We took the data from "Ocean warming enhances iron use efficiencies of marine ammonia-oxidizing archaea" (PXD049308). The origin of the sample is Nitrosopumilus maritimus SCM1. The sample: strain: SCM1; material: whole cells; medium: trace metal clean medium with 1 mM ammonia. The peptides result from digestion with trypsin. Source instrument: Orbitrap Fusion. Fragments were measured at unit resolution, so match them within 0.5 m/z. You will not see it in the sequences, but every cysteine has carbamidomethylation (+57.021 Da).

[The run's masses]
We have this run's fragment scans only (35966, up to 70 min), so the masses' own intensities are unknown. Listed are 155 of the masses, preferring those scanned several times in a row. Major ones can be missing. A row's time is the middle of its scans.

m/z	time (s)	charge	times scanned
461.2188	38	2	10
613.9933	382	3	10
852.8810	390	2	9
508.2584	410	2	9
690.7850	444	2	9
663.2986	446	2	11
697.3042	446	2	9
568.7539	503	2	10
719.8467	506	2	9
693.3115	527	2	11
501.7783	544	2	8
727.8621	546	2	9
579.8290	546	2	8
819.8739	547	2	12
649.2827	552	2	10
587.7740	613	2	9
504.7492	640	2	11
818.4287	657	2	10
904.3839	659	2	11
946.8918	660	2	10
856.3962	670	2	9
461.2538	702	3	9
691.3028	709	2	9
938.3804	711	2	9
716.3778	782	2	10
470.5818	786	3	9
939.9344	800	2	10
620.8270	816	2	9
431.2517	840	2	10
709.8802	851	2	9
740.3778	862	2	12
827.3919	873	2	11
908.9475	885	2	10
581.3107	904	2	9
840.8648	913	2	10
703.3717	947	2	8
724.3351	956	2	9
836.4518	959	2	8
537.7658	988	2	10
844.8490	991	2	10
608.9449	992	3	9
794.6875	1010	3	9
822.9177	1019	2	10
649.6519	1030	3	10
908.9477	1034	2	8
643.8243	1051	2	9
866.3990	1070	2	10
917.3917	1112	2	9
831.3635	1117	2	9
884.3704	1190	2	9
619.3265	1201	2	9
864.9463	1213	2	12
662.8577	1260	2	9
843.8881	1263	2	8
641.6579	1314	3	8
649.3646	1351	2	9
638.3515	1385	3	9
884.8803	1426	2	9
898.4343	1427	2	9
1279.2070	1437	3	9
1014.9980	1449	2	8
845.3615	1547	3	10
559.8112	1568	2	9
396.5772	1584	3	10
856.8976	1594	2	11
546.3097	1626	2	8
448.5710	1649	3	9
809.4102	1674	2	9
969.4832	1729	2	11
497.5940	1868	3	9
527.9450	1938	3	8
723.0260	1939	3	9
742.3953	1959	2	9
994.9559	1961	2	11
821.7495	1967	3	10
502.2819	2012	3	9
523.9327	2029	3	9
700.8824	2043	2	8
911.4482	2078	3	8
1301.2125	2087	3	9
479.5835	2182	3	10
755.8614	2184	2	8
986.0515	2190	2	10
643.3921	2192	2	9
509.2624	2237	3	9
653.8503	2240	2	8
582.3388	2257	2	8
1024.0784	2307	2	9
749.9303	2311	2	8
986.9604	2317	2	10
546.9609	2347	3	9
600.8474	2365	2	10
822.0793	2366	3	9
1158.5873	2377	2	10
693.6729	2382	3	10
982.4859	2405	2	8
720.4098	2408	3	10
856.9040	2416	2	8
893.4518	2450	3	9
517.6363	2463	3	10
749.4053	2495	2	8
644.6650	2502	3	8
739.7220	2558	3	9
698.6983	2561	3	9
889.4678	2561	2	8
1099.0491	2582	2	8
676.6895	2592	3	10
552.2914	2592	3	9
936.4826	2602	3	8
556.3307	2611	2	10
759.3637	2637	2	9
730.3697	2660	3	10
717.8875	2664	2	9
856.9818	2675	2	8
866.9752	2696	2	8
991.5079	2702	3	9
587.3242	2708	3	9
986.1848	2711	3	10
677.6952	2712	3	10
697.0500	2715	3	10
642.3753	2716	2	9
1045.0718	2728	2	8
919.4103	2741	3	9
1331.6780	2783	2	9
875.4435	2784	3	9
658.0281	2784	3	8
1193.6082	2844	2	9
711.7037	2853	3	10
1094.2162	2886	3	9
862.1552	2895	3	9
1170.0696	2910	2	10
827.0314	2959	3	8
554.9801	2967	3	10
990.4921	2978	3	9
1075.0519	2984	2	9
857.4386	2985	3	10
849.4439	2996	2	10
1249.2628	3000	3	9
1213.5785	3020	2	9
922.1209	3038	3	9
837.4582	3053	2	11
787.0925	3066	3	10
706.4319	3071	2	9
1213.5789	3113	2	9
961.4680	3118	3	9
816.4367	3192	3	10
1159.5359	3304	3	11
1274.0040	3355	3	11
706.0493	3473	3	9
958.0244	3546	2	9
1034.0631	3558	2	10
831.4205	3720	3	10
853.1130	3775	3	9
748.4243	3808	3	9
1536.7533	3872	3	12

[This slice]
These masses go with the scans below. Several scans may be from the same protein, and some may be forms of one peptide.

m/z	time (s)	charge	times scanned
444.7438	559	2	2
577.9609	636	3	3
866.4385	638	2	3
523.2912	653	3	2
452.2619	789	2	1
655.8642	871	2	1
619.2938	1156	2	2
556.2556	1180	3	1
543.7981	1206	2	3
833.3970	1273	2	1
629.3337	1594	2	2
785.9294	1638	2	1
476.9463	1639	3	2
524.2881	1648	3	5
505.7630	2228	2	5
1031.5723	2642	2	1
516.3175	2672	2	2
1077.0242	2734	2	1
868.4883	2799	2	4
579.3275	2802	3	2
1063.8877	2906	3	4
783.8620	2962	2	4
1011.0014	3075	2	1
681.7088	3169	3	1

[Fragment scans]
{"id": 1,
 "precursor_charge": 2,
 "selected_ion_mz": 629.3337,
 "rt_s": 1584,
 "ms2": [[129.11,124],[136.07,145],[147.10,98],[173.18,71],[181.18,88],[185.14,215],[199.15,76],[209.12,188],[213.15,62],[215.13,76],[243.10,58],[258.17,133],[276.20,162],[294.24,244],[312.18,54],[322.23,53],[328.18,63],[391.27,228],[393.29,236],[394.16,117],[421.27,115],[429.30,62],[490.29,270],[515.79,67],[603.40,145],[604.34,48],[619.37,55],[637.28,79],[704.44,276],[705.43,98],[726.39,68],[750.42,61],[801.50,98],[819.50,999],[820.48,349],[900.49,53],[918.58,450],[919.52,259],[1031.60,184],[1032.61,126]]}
Peaks accounted for: 129.11: y1-H2O | 147.10: y1 | 199.15: a2 | 209.12: b2-H2O | 258.17: y2-H2O | 276.20: y2 | 312.18: a3 | 322.23: b3-H2O | 391.27: y3 | 421.27: b4-H2O | 490.29: y4 | 603.40: y5 | 604.34: y5 13C | 637.28: b6-H2O | 704.44: y6 | 705.43: y6 13C | 750.42: b7-H2O | 801.50: y7-H2O | 819.50: y7 | 820.48: y7 13C | 900.49: y8-H2O | 918.58: y8 | 919.52: y8 13C | 1031.60: y9 | 1032.61: y9 13C
Top candidate: EPIVDTIVDEK - 99%

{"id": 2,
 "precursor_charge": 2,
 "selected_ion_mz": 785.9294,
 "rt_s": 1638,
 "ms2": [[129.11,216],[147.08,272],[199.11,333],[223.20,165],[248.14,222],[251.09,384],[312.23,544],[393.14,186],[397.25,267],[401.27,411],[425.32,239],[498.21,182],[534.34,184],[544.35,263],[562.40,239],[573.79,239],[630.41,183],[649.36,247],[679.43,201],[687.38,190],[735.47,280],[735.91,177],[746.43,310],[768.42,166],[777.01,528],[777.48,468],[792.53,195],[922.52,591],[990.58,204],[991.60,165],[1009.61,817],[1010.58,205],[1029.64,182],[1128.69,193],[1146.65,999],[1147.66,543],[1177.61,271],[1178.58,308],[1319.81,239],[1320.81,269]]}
Peaks accounted for: 129.11: y1-H2O | 147.08: y1 | 199.11: b2 | 248.14: y2 | 312.23: b3 | 397.25: a4 | 425.32: b4 | 534.34: a5 | 544.35: b5-H2O | 562.40: b5 | 573.79: y10 2+ | 630.41: y11 2+ | 649.36: b6 | 735.47: y13 2+ | 746.43: b7 | 777.01: prec-H2O 2+ | 922.52: y8 | 1009.61: y9 | 1010.58: y9 13C | 1128.69: y10-H2O | 1146.65: y10 | 1147.66: y10 13C
Top candidate: TPLIHSPTFSELTK - 99%

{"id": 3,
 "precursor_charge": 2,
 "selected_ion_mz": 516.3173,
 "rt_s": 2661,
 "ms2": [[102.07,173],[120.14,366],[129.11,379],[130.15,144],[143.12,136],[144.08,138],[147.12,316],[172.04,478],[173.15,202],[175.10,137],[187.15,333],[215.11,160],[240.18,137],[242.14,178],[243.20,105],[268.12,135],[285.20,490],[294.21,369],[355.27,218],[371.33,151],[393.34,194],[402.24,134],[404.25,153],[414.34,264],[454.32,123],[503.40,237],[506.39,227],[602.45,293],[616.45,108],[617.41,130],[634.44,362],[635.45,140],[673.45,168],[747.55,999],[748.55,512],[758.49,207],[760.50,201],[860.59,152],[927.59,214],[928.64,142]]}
Peaks accounted for: 120.14: imm F | 129.11: y1-H2O | 144.08: a2 | 147.12: y1 | 172.04: b2 | 268.12: b3-NH3 | 285.20: b3 | 294.21: y2 | 393.34: y3 | 506.39: y4 | 616.45: y5-H2O | 617.41: y5-NH3 | 634.44: y5 | 635.45: y5 13C | 747.55: y6 | 748.55: y6 13C | 860.59: y7
Top candidate: NGILQLVFK - 99%

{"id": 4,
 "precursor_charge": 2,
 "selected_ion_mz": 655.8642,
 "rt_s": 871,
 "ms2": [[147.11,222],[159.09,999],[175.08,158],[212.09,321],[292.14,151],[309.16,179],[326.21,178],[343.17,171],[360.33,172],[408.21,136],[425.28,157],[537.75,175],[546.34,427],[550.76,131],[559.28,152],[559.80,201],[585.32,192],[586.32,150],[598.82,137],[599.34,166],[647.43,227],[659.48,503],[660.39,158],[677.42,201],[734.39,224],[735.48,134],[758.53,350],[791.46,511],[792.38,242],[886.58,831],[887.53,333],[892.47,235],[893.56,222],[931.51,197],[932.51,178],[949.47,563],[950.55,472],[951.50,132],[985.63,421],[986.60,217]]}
Peaks accounted for: 175.08: y1 | 212.09: b2 | 309.16: b3-NH3 | 326.21: b3 | 408.21: b4-NH3 | 425.28: b4 | 546.34: y5 | 598.82: y11 2+ | 659.48: y6 | 660.39: y6 13C | 758.53: y7 | 886.58: y8 | 887.53: y8 13C | 985.63: y9 | 986.60: y9 13C
Top candidate: NPNVQVIGVQSR - 99%

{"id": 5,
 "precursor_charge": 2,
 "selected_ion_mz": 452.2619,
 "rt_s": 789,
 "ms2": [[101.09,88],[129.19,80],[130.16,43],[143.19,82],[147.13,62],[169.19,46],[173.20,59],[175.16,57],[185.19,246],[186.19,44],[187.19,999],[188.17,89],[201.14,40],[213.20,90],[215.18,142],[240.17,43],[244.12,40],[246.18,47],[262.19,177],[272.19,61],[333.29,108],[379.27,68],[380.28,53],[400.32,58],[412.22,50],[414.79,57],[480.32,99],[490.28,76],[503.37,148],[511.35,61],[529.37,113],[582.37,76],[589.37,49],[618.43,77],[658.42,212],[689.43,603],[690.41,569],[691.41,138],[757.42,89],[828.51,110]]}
Peaks accounted for: 129.19: y1-H2O | 147.13: y1 | 187.19: a2 | 215.18: b2 | 246.18: y2 | 333.29: y3 | 503.37: y5 | 618.43: y6 | 658.42: b7 | 689.43: y7 | 757.42: b8
Top candidate: TIADGISVK - 99%

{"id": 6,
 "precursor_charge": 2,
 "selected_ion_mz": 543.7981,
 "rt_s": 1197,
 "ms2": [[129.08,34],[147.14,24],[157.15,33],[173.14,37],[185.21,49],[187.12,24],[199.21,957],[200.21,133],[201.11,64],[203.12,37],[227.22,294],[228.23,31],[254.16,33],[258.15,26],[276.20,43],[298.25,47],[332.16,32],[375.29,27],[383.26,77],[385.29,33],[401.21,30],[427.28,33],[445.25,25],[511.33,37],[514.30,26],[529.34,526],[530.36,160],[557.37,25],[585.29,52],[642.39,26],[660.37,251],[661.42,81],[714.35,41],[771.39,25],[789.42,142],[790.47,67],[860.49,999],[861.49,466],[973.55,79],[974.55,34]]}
Peaks accounted for: 129.08: y1-H2O | 147.14: y1 | 199.21: a2 | 227.22: b2 | 258.15: y2-H2O | 276.20: y2 | 298.25: b3 | 375.29: y3 | 427.28: b4 | 511.33: y5-H2O | 529.34: y5 | 530.36: y5 13C | 642.39: y6-H2O | 660.37: y6 | 661.42: y6 13C | 771.39: y7-H2O | 789.42: y7 | 790.47: y7 13C | 860.49: y8 | 861.49: y8 13C | 973.55: y9 | 974.55: y9 13C
Top candidate: LIAEMPGVEK - 99%

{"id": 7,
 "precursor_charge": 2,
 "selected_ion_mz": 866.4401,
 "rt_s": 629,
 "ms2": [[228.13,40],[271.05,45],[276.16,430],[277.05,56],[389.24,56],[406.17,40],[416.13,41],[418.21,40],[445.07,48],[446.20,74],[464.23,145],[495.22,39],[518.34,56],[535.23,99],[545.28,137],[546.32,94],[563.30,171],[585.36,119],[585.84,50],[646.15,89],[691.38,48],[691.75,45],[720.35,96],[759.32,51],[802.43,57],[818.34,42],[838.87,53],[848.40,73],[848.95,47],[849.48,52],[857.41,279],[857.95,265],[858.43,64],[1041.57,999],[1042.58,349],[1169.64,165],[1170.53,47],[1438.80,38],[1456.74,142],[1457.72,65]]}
Peaks accounted for: 276.16: y2 | 446.20: b4-H2O | 464.23: b4 | 535.23: a5 | 545.28: b5-H2O | 563.30: b5 | 585.36: y11 2+ | 646.15: y6 | 691.38: b6 | 759.32: y7 | 857.41: prec-H2O 2+ | 1041.57: y10 | 1042.58: y10 13C | 1169.64: y11 | 1170.53: y11 13C | 1438.80: b14-H2O | 1456.74: b14 | 1457.72: b14 13C
Top candidate: EYGNVKPGQLPASDTR - 99%

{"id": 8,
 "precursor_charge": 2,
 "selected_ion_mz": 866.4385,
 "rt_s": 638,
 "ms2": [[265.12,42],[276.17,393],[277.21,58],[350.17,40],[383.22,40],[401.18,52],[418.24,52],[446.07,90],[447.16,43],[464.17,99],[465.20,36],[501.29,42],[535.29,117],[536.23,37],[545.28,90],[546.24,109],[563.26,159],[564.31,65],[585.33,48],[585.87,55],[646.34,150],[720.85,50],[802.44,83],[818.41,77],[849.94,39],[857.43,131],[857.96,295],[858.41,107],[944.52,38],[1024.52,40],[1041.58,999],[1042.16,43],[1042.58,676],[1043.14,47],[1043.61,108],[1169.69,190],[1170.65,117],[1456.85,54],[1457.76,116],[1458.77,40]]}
The same precursor as scan 7 and at about the same time. Recurring here: that scan's b4, b5, b14, y2, y6, y10, y11 and y11 2+.
Peaks accounted for: 265.12: a2 | 276.17: y2 | 350.17: b3 | 446.07: b4-H2O | 464.17: b4 | 465.20: b4 13C | 535.29: a5 | 545.28: b5-H2O | 546.24: b5-NH3 | 563.26: b5 | 564.31: b5 13C | 585.33: y11 2+ | 646.34: y6 | 857.43: prec-H2O 2+ | 944.52: y9 | 1024.52: y10-NH3 | 1041.58: y10 | 1169.69: y11 | 1170.65: y11 13C | 1456.85: b14
Top candidate: EYGNVKPGQLPASDTR - 99%

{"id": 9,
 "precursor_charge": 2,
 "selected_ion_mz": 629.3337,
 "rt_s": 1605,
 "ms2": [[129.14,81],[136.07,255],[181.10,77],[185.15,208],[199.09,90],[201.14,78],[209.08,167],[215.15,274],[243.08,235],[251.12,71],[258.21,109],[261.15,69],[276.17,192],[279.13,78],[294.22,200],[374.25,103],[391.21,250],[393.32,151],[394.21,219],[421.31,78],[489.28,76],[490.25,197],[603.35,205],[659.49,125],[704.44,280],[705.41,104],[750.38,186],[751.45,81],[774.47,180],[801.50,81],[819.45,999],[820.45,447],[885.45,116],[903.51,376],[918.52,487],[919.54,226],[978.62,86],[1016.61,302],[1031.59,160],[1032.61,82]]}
Same precursor as scan 1 and at about the same time. The peaks in common include scan 1's y2, y3, y4, y5, y6, y7, y8 and y9.
Peaks accounted for: 129.14: y1-H2O | 199.09: a2 | 209.08: b2-H2O | 258.21: y2-H2O | 276.17: y2 | 374.25: y3-NH3 | 391.21: y3 | 421.31: b4-H2O | 490.25: y4 | 603.35: y5 | 704.44: y6 | 705.41: y6 13C | 750.38: b7-H2O | 751.45: b7-H2O 13C | 801.50: y7-H2O | 819.45: y7 | 820.45: y7 13C | 918.52: y8 | 919.54: y8 13C | 1031.59: y9 | 1032.61: y9 13C
Top candidate: EPIVDTIVDEK - 99%

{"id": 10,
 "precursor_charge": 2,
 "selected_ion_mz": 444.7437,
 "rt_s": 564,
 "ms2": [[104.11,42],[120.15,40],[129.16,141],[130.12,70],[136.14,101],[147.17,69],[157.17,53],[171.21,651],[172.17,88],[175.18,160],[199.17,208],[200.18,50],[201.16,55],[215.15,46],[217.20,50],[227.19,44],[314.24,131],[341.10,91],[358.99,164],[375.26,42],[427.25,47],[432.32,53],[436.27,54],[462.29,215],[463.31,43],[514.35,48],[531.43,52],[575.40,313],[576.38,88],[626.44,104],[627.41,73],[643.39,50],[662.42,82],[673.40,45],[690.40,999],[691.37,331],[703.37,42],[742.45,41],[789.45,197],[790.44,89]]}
Peaks accounted for: 157.17: y1-H2O | 171.21: a2 | 175.18: y1 | 199.17: b2 | 314.24: b3 | 375.26: y3 | 427.25: b4 | 462.29: y4 | 463.31: y4 13C | 514.35: b5 | 575.40: y5 | 576.38: y5 13C | 673.40: y6-NH3 | 690.40: y6 | 691.37: y6 13C | 789.45: y7 | 790.44: y7 13C
Top candidate: VVDLSAER - 99%

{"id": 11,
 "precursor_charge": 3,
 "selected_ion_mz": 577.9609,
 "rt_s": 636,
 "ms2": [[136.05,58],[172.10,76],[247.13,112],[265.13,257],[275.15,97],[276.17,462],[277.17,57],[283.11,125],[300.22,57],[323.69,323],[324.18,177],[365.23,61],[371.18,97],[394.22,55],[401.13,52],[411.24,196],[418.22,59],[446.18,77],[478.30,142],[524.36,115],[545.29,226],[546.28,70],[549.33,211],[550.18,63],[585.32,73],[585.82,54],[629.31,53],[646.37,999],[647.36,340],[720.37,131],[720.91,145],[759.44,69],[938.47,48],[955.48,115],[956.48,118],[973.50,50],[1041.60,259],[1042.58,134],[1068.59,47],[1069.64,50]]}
Same neutral mass as scan 8, in a different charge state and at about the same time. Shared peaks include that scan's y2, y6, y10 and y11 2+.
Peaks accounted for: 136.05: imm Y | 265.13: a2 | 275.15: b2-H2O or y5 2+ | 276.17: y2 | 323.69: y6 2+ | 446.18: b4-H2O | 478.30: y4 | 545.29: b5-H2O | 549.33: y5 | 550.18: y5 13C | 585.32: y11 2+ | 629.31: y6-NH3 | 646.37: y6 | 647.36: y6 13C | 759.44: y7 | 955.48: b9-H2O | 956.48: b9-NH3 | 973.50: b9 | 1041.60: y10 | 1042.58: y10 13C | 1068.59: b10-H2O | 1069.64: b10-NH3
Top candidate: EYGNVKPGQLPASDTR - 99%

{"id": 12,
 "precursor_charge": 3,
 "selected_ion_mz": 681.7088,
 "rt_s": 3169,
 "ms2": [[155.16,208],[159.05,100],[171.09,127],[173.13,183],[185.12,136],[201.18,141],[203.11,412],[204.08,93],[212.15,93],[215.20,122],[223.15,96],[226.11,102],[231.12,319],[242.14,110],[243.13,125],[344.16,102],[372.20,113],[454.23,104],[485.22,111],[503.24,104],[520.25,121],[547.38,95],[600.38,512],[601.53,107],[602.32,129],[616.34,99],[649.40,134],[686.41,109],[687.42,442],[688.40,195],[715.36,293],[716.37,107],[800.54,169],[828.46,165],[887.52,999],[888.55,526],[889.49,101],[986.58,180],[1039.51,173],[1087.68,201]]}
Peaks accounted for: 203.11: a2 | 231.12: b2 | 344.16: b3 | 503.24: y4 | 600.38: y5 | 601.53: y5 13C | 602.32: b5 | 687.42: y6 | 688.40: y6 13C | 715.36: b6 | 716.37: b6 13C | 800.54: y7 | 828.46: b7 | 887.52: y8 | 888.55: y8 13C | 986.58: y9 | 1087.68: y10
Top candidate: VMLEEILQTVSISPQIDK - 99%

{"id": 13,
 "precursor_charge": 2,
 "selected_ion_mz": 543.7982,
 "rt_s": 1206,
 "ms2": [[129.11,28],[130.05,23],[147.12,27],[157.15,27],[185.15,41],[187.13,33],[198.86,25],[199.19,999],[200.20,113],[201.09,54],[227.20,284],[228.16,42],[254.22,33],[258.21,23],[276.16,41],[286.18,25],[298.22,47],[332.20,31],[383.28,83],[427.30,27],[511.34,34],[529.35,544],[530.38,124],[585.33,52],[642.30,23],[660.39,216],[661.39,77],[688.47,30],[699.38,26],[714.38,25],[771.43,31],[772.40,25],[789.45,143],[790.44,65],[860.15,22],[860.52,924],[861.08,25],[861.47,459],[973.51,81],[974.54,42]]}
Same precursor as scan 6 and at about the same time. Recurring here: scan 6's b4, y1, y2, y5, y6, y7, y8 and y9.
Peaks accounted for: 129.11: y1-H2O | 147.12: y1 | 199.19: a2 | 227.20: b2 | 258.21: y2-H2O | 276.16: y2 | 298.22: b3 | 427.30: b4 | 511.34: y5-H2O | 529.35: y5 | 530.38: y5 13C | 642.30: y6-H2O | 660.39: y6 | 661.39: y6 13C | 771.43: y7-H2O | 789.45: y7 | 790.44: y7 13C | 860.52: y8 | 973.51: y9 | 974.54: y9 13C
Top candidate: LIAEMPGVEK - 99%

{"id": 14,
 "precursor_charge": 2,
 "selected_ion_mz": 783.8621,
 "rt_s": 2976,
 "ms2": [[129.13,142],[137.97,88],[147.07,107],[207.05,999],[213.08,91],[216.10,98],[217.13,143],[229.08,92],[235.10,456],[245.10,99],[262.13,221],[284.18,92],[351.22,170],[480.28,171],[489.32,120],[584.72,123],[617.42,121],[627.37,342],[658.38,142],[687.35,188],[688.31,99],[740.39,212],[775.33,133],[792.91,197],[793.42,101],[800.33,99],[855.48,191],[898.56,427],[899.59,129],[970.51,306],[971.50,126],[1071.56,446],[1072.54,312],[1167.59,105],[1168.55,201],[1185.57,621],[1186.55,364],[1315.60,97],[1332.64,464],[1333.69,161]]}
Peaks accounted for: 129.13: y1-H2O | 147.07: y1 | 207.05: a2 | 217.13: b2-H2O | 235.10: b2 | 351.22: y3 | 480.28: y4 | 627.37: y5 | 740.39: y6 | 855.48: y7 | 970.51: y8 | 971.50: y8 13C | 1071.56: y9 | 1072.54: y9 13C | 1167.59: y10-H2O | 1168.55: y10-NH3 | 1185.57: y10 | 1186.55: y10 13C | 1315.60: y11-NH3 | 1332.64: y11 | 1333.69: y11 13C
Top candidate: SFFNTDDIFEGFK - 99%

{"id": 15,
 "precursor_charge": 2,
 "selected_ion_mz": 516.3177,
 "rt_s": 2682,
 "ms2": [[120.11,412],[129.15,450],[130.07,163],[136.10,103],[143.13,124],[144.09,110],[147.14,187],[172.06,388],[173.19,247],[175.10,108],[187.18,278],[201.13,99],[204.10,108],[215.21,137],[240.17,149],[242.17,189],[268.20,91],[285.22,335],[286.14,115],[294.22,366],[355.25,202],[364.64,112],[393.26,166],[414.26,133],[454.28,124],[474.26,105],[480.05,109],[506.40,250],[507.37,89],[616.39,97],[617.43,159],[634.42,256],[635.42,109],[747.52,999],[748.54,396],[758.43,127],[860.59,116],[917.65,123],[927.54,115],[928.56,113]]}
The same precursor as scan 3 and at about the same time. The peaks in common include that scan's b3, y1, y2, y3, y4, y5, y6 and y7.
Peaks accounted for: 120.11: imm F | 129.15: y1-H2O | 147.14: y1 | 172.06: b2 | 268.20: b3-NH3 | 285.22: b3 | 294.22: y2 | 393.26: y3 | 506.40: y4 | 616.39: y5-H2O | 617.43: y5-NH3 | 634.42: y5 | 635.42: y5 13C | 747.52: y6 | 748.54: y6 13C | 860.59: y7 | 917.65: y8
Top candidate: NGILQLVFK - 99%

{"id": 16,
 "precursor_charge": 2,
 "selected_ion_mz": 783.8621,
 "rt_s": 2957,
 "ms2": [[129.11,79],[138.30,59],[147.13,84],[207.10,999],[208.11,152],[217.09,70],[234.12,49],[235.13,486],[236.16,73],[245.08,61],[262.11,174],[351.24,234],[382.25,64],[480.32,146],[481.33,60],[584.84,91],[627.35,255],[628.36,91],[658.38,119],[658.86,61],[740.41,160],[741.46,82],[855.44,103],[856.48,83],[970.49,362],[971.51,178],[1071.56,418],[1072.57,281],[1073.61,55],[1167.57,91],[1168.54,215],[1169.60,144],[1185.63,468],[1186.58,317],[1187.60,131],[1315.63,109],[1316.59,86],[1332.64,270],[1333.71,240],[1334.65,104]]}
Same precursor as scan 14 and at about the same time. Shared peaks include that scan's y4, y5, y6, y7, y8, y9, y10 and y11.
Peaks accounted for: 129.11: y1-H2O | 147.13: y1 | 207.10: a2 | 217.09: b2-H2O | 235.13: b2 | 351.24: y3 | 382.25: b3 | 480.32: y4 | 481.33: y4 13C | 627.35: y5 | 628.36: y5 13C | 740.41: y6 | 741.46: y6 13C | 855.44: y7 | 970.49: y8 | 971.51: y8 13C | 1071.56: y9 | 1072.57: y9 13C | 1167.57: y10-H2O | 1168.54: y10-NH3 | 1169.60: y10-NH3 13C | 1185.63: y10 | 1186.58: y10 13C | 1315.63: y11-NH3 | 1316.59: y11-NH3 13C | 1332.64: y11 | 1333.71: y11 13C
Top candidate: SFFNTDDIFEGFK - 99%

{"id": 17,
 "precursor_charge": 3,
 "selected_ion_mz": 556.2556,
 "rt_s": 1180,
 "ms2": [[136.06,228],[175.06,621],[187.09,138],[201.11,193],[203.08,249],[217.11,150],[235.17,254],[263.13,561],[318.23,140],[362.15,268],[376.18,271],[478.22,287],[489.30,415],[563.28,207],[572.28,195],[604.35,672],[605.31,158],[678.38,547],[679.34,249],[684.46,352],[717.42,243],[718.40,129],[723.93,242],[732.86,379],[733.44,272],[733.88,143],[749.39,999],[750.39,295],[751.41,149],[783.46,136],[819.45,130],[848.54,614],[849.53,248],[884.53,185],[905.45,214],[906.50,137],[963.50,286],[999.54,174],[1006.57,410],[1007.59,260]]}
Peaks accounted for: 136.06: imm Y | 175.06: y1 or a2 | 203.08: b2 | 376.18: y3 | 489.30: y4 | 563.28: y10-H2O 2+ | 572.28: y10 2+ | 604.35: y5 | 605.31: y5 13C | 717.42: y6 | 718.40: y6 13C | 723.93: y13-H2O 2+ | 732.86: y13 2+ | 819.45: b8 | 848.54: y7 | 849.53: y7 13C | 905.45: y8 | 906.50: y8 13C | 1006.57: y9 | 1007.59: y9 13C
Top candidate: DSSAYHTGMLDINSR - 99%

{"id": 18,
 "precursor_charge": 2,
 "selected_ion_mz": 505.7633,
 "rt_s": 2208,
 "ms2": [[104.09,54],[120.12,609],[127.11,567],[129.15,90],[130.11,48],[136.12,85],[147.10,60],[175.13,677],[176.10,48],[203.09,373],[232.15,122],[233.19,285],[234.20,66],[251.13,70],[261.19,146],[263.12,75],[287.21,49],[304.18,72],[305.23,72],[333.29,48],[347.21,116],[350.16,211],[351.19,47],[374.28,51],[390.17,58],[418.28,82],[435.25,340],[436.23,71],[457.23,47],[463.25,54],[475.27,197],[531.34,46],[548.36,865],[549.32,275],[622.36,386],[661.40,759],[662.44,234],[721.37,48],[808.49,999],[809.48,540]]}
Peaks accounted for: 104.09: imm M | 120.12: imm F | 175.13: y1 or a2 | 203.09: b2 | 287.21: y2-NH3 | 304.18: y2 | 350.16: b3 | 351.19: b3 13C | 418.28: y3-NH3 | 435.25: y3 | 436.23: y3 13C | 463.25: b4 | 531.34: y4-NH3 | 548.36: y4 | 549.32: y4 13C | 661.40: y5 | 662.44: y5 13C | 808.49: y6 | 809.48: y6 13C
Top candidate: AMFLLMER - 99%

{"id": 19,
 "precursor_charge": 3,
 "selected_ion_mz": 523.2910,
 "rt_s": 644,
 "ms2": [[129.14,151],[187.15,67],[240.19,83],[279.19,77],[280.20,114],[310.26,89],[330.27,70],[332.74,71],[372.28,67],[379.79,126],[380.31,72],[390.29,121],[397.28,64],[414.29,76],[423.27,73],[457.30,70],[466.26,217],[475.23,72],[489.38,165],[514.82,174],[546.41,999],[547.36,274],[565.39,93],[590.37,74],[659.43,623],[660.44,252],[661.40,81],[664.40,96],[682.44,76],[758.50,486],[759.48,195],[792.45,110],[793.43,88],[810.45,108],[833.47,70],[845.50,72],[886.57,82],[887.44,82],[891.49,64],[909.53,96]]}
Relative to scan 4, this peptide measures about 257.14 Da heavier. Shared peaks include that scan's y5, y6, y7 and y8. Shifted by that mass: that scan's b4 to 682.44 (b6 here).
Peaks accounted for: 240.19: b2-H2O | 330.27: y6 2+ | 379.79: y7 2+ | 390.29: y3 | 489.38: y4 | 546.41: y5 | 547.36: y5 13C | 565.39: b5-H2O | 659.43: y6 | 660.44: y6 13C | 664.40: b6-H2O | 682.44: b6 | 758.50: y7 | 759.48: y7 13C | 792.45: b7-H2O | 810.45: b7 | 886.57: y8 | 891.49: b8-H2O | 909.53: b8
Top candidate: EKNPNVQVIGVQSR - 99%

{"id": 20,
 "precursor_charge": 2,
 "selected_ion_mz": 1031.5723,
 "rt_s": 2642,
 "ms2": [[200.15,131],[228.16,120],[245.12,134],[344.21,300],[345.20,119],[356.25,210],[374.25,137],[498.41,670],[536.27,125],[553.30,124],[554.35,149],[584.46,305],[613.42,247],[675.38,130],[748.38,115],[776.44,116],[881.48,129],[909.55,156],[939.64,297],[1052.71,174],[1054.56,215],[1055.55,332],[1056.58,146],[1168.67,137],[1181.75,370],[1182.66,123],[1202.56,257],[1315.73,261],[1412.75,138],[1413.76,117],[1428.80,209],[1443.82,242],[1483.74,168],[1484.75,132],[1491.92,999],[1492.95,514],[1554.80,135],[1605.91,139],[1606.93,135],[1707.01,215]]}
Peaks accounted for: 200.15: a2 | 228.16: b2 | 356.25: b3 | 498.41: y4 | 553.30: b5-H2O | 554.35: b5-NH3 | 613.42: y5 | 881.48: b8 | 939.64: y8 | 1052.71: y9 | 1181.75: y10 | 1182.66: y10 13C | 1491.92: y13 | 1492.95: y13 13C | 1605.91: y14 | 1606.93: y14 13C | 1707.01: y15
Top candidate: NLQTNPNVEINVIDPLLR - 99%

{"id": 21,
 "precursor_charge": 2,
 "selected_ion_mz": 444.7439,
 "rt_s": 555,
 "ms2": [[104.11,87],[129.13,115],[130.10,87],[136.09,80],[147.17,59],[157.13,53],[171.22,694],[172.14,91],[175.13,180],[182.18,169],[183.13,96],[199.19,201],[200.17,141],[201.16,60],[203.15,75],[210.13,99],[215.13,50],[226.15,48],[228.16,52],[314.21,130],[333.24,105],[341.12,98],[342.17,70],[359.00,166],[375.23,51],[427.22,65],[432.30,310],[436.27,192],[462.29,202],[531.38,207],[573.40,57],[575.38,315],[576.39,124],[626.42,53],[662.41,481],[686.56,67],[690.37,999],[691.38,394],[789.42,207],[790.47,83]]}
Same precursor as scan 10 and at about the same time. Shared peaks include scan 10's b3, b4, y1, y3, y4, y5, y6 and y7.
Peaks accounted for: 157.13: y1-H2O | 171.22: a2 | 175.13: y1 | 182.18: b2-NH3 | 199.19: b2 | 314.21: b3 | 375.23: y3 | 427.22: b4 | 462.29: y4 | 575.38: y5 | 576.39: y5 13C | 690.37: y6 | 691.38: y6 13C | 789.42: y7 | 790.47: y7 13C
Top candidate: VVDLSAER - 99%

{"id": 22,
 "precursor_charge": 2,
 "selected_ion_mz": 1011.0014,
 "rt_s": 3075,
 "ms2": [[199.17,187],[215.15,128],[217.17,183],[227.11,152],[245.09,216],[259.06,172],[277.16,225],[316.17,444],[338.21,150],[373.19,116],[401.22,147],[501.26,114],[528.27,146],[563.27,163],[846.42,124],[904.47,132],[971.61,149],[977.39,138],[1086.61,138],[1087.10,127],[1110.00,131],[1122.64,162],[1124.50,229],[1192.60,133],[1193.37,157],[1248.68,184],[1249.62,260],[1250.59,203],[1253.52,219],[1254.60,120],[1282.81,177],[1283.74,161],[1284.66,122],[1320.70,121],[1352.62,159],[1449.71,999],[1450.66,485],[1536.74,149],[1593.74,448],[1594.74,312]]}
Peaks accounted for: 199.17: a2 | 227.11: b2 | 338.21: y2 or b3-H2O | 501.26: y3 | 971.61: y7 | 1086.61: y8 | 1249.62: y9 | 1250.59: y9 13C
Top candidate: ILEDSTIYDEILN[Deamidated]YYR - 35%; or ILEDSTIYDEILNYYR isolated at M+1 - 25%; or something else - 40%
Deamidation and a 13C precursor both add about 1 Da.

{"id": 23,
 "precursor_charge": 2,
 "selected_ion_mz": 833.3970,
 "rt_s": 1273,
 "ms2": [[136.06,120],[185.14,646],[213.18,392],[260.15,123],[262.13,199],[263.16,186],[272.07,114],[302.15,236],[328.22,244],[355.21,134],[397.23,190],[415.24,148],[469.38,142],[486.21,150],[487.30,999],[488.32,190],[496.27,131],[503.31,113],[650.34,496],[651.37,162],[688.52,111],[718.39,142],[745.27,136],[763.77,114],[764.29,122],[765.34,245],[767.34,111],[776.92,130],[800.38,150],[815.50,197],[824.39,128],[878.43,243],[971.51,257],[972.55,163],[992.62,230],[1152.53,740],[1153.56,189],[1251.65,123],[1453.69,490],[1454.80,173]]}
Peaks accounted for: 136.06: imm Y | 185.14: a2 | 213.18: b2 | 262.13: y2 | 328.22: b3 | 397.23: b4-H2O | 415.24: b4 | 487.30: y4 | 488.32: y4 13C | 496.27: b5-H2O | 650.34: y5 | 651.37: y5 13C | 718.39: y12-H2O 2+ | 765.34: y6 | 776.92: y13 2+ | 824.39: prec-H2O 2+ | 878.43: y7 | 992.62: y8 | 1152.53: y9 | 1153.56: y9 13C | 1251.65: y10 | 1453.69: y12 | 1454.80: y12 13C
Top candidate: LVDSVCNLDYPQDK - 99%

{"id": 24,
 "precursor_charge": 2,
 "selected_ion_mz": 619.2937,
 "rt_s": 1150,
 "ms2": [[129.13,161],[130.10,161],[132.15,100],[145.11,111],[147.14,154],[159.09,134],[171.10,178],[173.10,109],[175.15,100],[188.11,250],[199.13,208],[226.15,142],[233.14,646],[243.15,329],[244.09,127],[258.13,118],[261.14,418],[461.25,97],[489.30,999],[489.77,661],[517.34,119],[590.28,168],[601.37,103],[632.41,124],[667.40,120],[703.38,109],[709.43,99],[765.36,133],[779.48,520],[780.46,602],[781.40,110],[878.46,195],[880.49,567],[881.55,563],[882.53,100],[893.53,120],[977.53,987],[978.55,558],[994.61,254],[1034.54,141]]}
Peaks accounted for: 129.13: y1-H2O | 130.10: y1-NH3 | 147.14: y1 | 233.14: a2 | 243.15: b2-H2O | 258.13: y2-NH3 | 261.14: b2 | 489.30: y8 2+ | 517.34: y4 | 632.41: y5 | 703.38: b6-H2O | 779.48: y6 | 880.49: y7 | 977.53: y8 | 978.55: y8 13C
Top candidate: MEPTFDEIQK - 99%

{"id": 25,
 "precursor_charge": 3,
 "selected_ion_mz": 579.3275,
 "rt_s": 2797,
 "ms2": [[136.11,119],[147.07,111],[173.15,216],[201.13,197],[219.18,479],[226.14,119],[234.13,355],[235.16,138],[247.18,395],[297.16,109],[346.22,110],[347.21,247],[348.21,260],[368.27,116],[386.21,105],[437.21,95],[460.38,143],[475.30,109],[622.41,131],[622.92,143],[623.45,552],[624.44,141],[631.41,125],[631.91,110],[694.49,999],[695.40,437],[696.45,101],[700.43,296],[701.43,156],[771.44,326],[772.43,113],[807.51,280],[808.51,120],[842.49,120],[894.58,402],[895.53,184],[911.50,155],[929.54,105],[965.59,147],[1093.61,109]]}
Peaks accounted for: 136.11: imm Y | 147.07: y1 | 219.18: a2 | 234.13: y2 | 247.18: b2 | 346.22: b3 | 347.21: y3 | 386.21: b8 2+ | 460.38: y4 | 475.30: b4 | 622.41: y13-H2O 2+ | 623.45: y5 | 624.44: y5 13C | 631.41: y13 2+ | 694.49: y6 | 700.43: b7 | 701.43: b7 13C | 771.44: b8 | 772.43: b8 13C | 807.51: y7 | 808.51: y7 13C | 842.49: b9 | 894.58: y8 | 895.53: y8 13C | 911.50: b10-H2O | 929.54: b10 | 965.59: y9 | 1093.61: y11
Top candidate: FVVEPAGAASLAYLISK - 99%

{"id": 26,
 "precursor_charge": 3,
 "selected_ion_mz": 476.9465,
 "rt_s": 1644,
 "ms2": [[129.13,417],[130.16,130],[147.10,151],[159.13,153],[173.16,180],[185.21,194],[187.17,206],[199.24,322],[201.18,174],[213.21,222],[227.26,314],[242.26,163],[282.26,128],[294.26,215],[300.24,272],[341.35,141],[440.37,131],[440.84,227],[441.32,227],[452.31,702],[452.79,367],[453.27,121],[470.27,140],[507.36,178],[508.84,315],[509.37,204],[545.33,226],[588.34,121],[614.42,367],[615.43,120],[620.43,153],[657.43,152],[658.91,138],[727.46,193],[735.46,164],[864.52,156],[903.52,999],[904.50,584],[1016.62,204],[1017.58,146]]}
Peaks accounted for: 129.13: y1-H2O | 147.10: y1 | 173.16: a2 | 201.18: b2 | 282.26: b3-H2O | 294.26: y2 | 300.24: b3 | 452.31: y8 2+ | 508.84: y9 2+ | 903.52: y8 | 904.50: y8 13C | 1016.62: y9 | 1017.58: y9 13C
Top candidate: LSVLLPDRPGSFK - 99%

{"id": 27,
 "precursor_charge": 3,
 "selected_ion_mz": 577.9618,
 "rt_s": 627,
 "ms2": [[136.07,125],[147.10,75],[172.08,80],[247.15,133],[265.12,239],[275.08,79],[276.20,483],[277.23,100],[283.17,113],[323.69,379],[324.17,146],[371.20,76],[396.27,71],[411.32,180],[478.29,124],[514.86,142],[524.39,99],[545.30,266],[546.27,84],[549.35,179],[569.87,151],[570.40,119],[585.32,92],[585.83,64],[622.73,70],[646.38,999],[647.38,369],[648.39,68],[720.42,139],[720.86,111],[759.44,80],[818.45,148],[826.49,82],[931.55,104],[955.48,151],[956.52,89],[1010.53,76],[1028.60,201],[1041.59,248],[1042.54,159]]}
The same neutral mass as scan 8, in a different charge state and at about the same time. The peaks in common include scan 8's y2, y6, y10 and y11 2+.
Peaks accounted for: 136.07: imm Y | 147.10: b2 2+ | 265.12: a2 | 276.20: y2 | 323.69: y6 2+ | 478.29: y4 | 545.30: b5-H2O | 549.35: y5 | 585.32: y11 2+ | 646.38: y6 | 647.38: y6 13C | 759.44: y7 | 955.48: b9-H2O | 956.52: b9-H2O 13C | 1041.59: y10 | 1042.54: y10 13C
Top candidate: EYGNVKPGQLPASDTR - 99%

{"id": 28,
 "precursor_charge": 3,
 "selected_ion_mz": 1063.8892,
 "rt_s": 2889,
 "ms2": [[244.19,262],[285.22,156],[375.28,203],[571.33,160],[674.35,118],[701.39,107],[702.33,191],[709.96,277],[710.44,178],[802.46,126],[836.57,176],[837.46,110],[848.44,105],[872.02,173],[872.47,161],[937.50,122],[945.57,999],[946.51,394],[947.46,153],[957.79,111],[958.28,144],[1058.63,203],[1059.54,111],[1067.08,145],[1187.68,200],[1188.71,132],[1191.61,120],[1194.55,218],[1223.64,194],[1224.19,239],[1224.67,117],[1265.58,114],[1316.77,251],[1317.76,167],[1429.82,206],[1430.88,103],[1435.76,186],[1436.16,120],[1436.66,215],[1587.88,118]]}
Peaks accounted for: 244.19: y2 | 285.22: b3 | 375.28: y3 | 674.35: b15 2+ | 709.96: b16 2+ | 836.57: b19-H2O 2+ or y24 3+ | 848.44: y7 | 872.02: b20-H2O 2+ | 937.50: b21 2+ | 945.57: y8 | 946.51: y8 13C | 1058.63: y9 | 1059.54: y9 13C | 1187.68: y10 | 1188.71: y10 13C | 1191.61: b13 | 1316.77: y11 | 1317.76: y11 13C | 1429.82: y12 | 1430.88: y12 13C | 1587.88: y14
Top candidate: QGVVAASAGNHAQGVALASALEEIPCTIVMPK - 90%

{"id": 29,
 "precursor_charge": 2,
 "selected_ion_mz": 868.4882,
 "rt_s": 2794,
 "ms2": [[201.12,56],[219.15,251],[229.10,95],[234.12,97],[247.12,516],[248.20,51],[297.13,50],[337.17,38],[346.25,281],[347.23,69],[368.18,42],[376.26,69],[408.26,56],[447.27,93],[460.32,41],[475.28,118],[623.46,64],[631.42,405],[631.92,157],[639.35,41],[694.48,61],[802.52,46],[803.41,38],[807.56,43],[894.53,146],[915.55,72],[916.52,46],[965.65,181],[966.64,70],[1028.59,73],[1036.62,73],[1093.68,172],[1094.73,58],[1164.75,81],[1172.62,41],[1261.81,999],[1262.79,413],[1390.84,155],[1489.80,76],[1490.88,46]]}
Same neutral mass as scan 25, in a different charge state and at about the same time. Shared peaks include scan 25's y4, y5, y6, y7, y8, y9, y11 and y13 2+.
Peaks accounted for: 219.15: a2 | 229.10: b2-H2O | 234.12: y2 | 247.12: b2 | 346.25: b3 | 347.23: y3 | 447.27: a4 | 460.32: y4 | 475.28: b4 | 623.46: y5 | 631.42: y13 2+ | 694.48: y6 | 807.56: y7 | 894.53: y8 | 965.65: y9 | 966.64: y9 13C | 1036.62: y10 | 1093.68: y11 | 1094.73: y11 13C | 1164.75: y12 | 1261.81: y13 | 1262.79: y13 13C | 1390.84: y14 | 1489.80: y15 | 1490.88: y15 13C
Top candidate: FVVEPAGAASLAYLISK - 99%

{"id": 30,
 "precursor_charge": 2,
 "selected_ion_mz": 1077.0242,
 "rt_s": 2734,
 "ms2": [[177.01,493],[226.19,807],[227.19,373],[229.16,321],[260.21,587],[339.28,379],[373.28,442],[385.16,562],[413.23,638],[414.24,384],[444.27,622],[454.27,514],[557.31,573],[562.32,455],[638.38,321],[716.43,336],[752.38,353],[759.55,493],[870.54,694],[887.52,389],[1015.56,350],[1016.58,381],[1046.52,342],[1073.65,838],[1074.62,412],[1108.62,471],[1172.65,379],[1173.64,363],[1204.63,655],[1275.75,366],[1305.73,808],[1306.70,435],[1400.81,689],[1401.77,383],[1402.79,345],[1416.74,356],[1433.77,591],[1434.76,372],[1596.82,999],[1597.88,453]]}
Peaks accounted for: 260.21: y2 | 373.28: y3 | 444.27: y4 or b5 | 557.31: b6 | 759.55: y7 | 887.52: y8 | 1073.65: y9 | 1074.62: y9 13C | 1204.63: y10 | 1305.73: y11 | 1306.70: y11 13C | 1433.77: y12 | 1434.76: y12 13C | 1596.82: y13 | 1597.88: y13 13C
Top candidate: GAEADIYQTMWQNSNAILK - 99%

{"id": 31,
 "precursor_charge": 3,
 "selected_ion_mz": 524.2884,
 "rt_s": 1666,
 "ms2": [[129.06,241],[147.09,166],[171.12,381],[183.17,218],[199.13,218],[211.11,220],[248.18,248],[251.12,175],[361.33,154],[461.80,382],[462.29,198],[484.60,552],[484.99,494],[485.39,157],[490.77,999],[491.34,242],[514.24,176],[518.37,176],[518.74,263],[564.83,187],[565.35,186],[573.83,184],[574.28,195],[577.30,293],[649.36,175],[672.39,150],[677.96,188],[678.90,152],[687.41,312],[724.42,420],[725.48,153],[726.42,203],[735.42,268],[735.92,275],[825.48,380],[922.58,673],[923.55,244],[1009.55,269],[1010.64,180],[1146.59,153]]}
Same neutral mass as scan 2, at another charge and at about the same time. The peaks in common include scan 2's b6, y1, y2, y8, y9, y10, y10 2+ and y13 2+.
Peaks accounted for: 129.06: y1-H2O | 147.09: y1 | 171.12: a2 | 199.13: b2 | 248.18: y2 | 361.33: y3 | 461.80: y8 2+ | 490.77: y13 3+ | 518.37: prec-H2O 3+ | 564.83: y10-H2O 2+ | 574.28: y10 2+ | 577.30: y5 | 649.36: b6 | 677.96: y12-H2O 2+ | 724.42: y6 | 725.48: y6 13C | 726.42: y13-H2O 2+ | 735.42: y13 2+ | 825.48: y7 | 922.58: y8 | 923.55: y8 13C | 1009.55: y9 | 1010.64: y9 13C | 1146.59: y10
Top candidate: TPLIHSPTFSELTK - 99%

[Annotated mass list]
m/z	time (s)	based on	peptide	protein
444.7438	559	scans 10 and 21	VVDLSAER	Heat shock protein HSP20 (A9A501)
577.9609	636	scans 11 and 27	EYGNVKPGQLPASDTR	Heat shock protein HSP20 (A9A501)
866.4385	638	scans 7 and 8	EYGNVKPGQLPASDTR	Heat shock protein HSP20 (A9A501)
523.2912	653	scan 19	EKNPNVQVIGVQSR	threonine ammonia-lyase (A9A5N3)
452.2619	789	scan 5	TIADGISVK	threonine ammonia-lyase (A9A5N3)
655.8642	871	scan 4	NPNVQVIGVQSR	threonine ammonia-lyase (A9A5N3)
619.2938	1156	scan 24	MEPTFDEIQK	threonine ammonia-lyase (A9A5N3)
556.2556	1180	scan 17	DSSAYHTGMLDINSR	Glycosyl transferase family 2 (A9A5E1)
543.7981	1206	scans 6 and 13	LIAEMPGVEK	Heat shock protein HSP20 (A9A501)
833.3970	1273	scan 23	LVDSVCNLDYPQDK	Glycosyl transferase family 2 (A9A5E1)
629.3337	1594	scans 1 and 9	EPIVDTIVDEK	Heat shock protein HSP20 (A9A501)
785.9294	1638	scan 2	TPLIHSPTFSELTK	threonine ammonia-lyase (A9A5N3)
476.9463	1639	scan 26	LSVLLPDRPGSFK	threonine ammonia-lyase (A9A5N3)
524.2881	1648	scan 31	TPLIHSPTFSELTK	threonine ammonia-lyase (A9A5N3)
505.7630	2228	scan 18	AMFLLMER	threonine ammonia-lyase (A9A5N3)
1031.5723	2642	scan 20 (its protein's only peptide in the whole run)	NLQTNPNVEINVIDPLLR	Pyridoxamine 5'-phosphate oxidase-related FMN-binding (A9A259) (rests on one peptide)
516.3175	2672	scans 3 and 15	NGILQLVFK	Heat shock protein HSP20 (A9A501)
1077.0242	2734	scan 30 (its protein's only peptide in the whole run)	GAEADIYQTMWQNSNAILK	non-specific serine/threonine protein kinase (A9A4X3) (rests on one peptide)
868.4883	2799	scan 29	FVVEPAGAASLAYLISK	threonine ammonia-lyase (A9A5N3)
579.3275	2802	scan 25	FVVEPAGAASLAYLISK	threonine ammonia-lyase (A9A5N3)
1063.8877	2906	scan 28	QGVVAASAGNHAQGVALASALEEIPCTIVMPK	threonine ammonia-lyase (A9A5N3)
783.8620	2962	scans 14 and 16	SFFNTDDIFEGFK	Heat shock protein HSP20 (A9A501)
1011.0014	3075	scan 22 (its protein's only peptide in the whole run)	ILEDSTIYDEILN[Deamidated]YYR (only a guess)	Pyridoxamine 5'-phosphate oxidase-related FMN-binding (A9A259), if the peptide is right (rests on one peptide)
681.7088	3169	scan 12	VMLEEILQTVSISPQIDK	cofC

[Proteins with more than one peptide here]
- Scans 1, 3, 6, 7, 8, 9, 10, 11, 13, 14, 15, 16, 21 and 27: 6 peptides of Heat shock protein HSP20 (Nmar_0010, A9A501). These scans cover residues 17-29, 56-82, 88-97, 108-115 and 141-149 of its 163 residues.
- Scans 2, 4, 5, 18, 19, 24, 25, 26, 28, 29 and 31: 9 peptides of threonine ammonia-lyase (Nmar_0848, A9A5N3). These scans cover residues 1-10, 22-35, 70-101, 192-205, 227-235, 263-270, 273-289 and 328-340 of its 402 residues.
- Scans 17 and 23: 2 peptides of Glycosyl transferase family 2 (Nmar_0444, A9A5E1). These scans cover residues 68-81 and 620-634 of its 688 residues.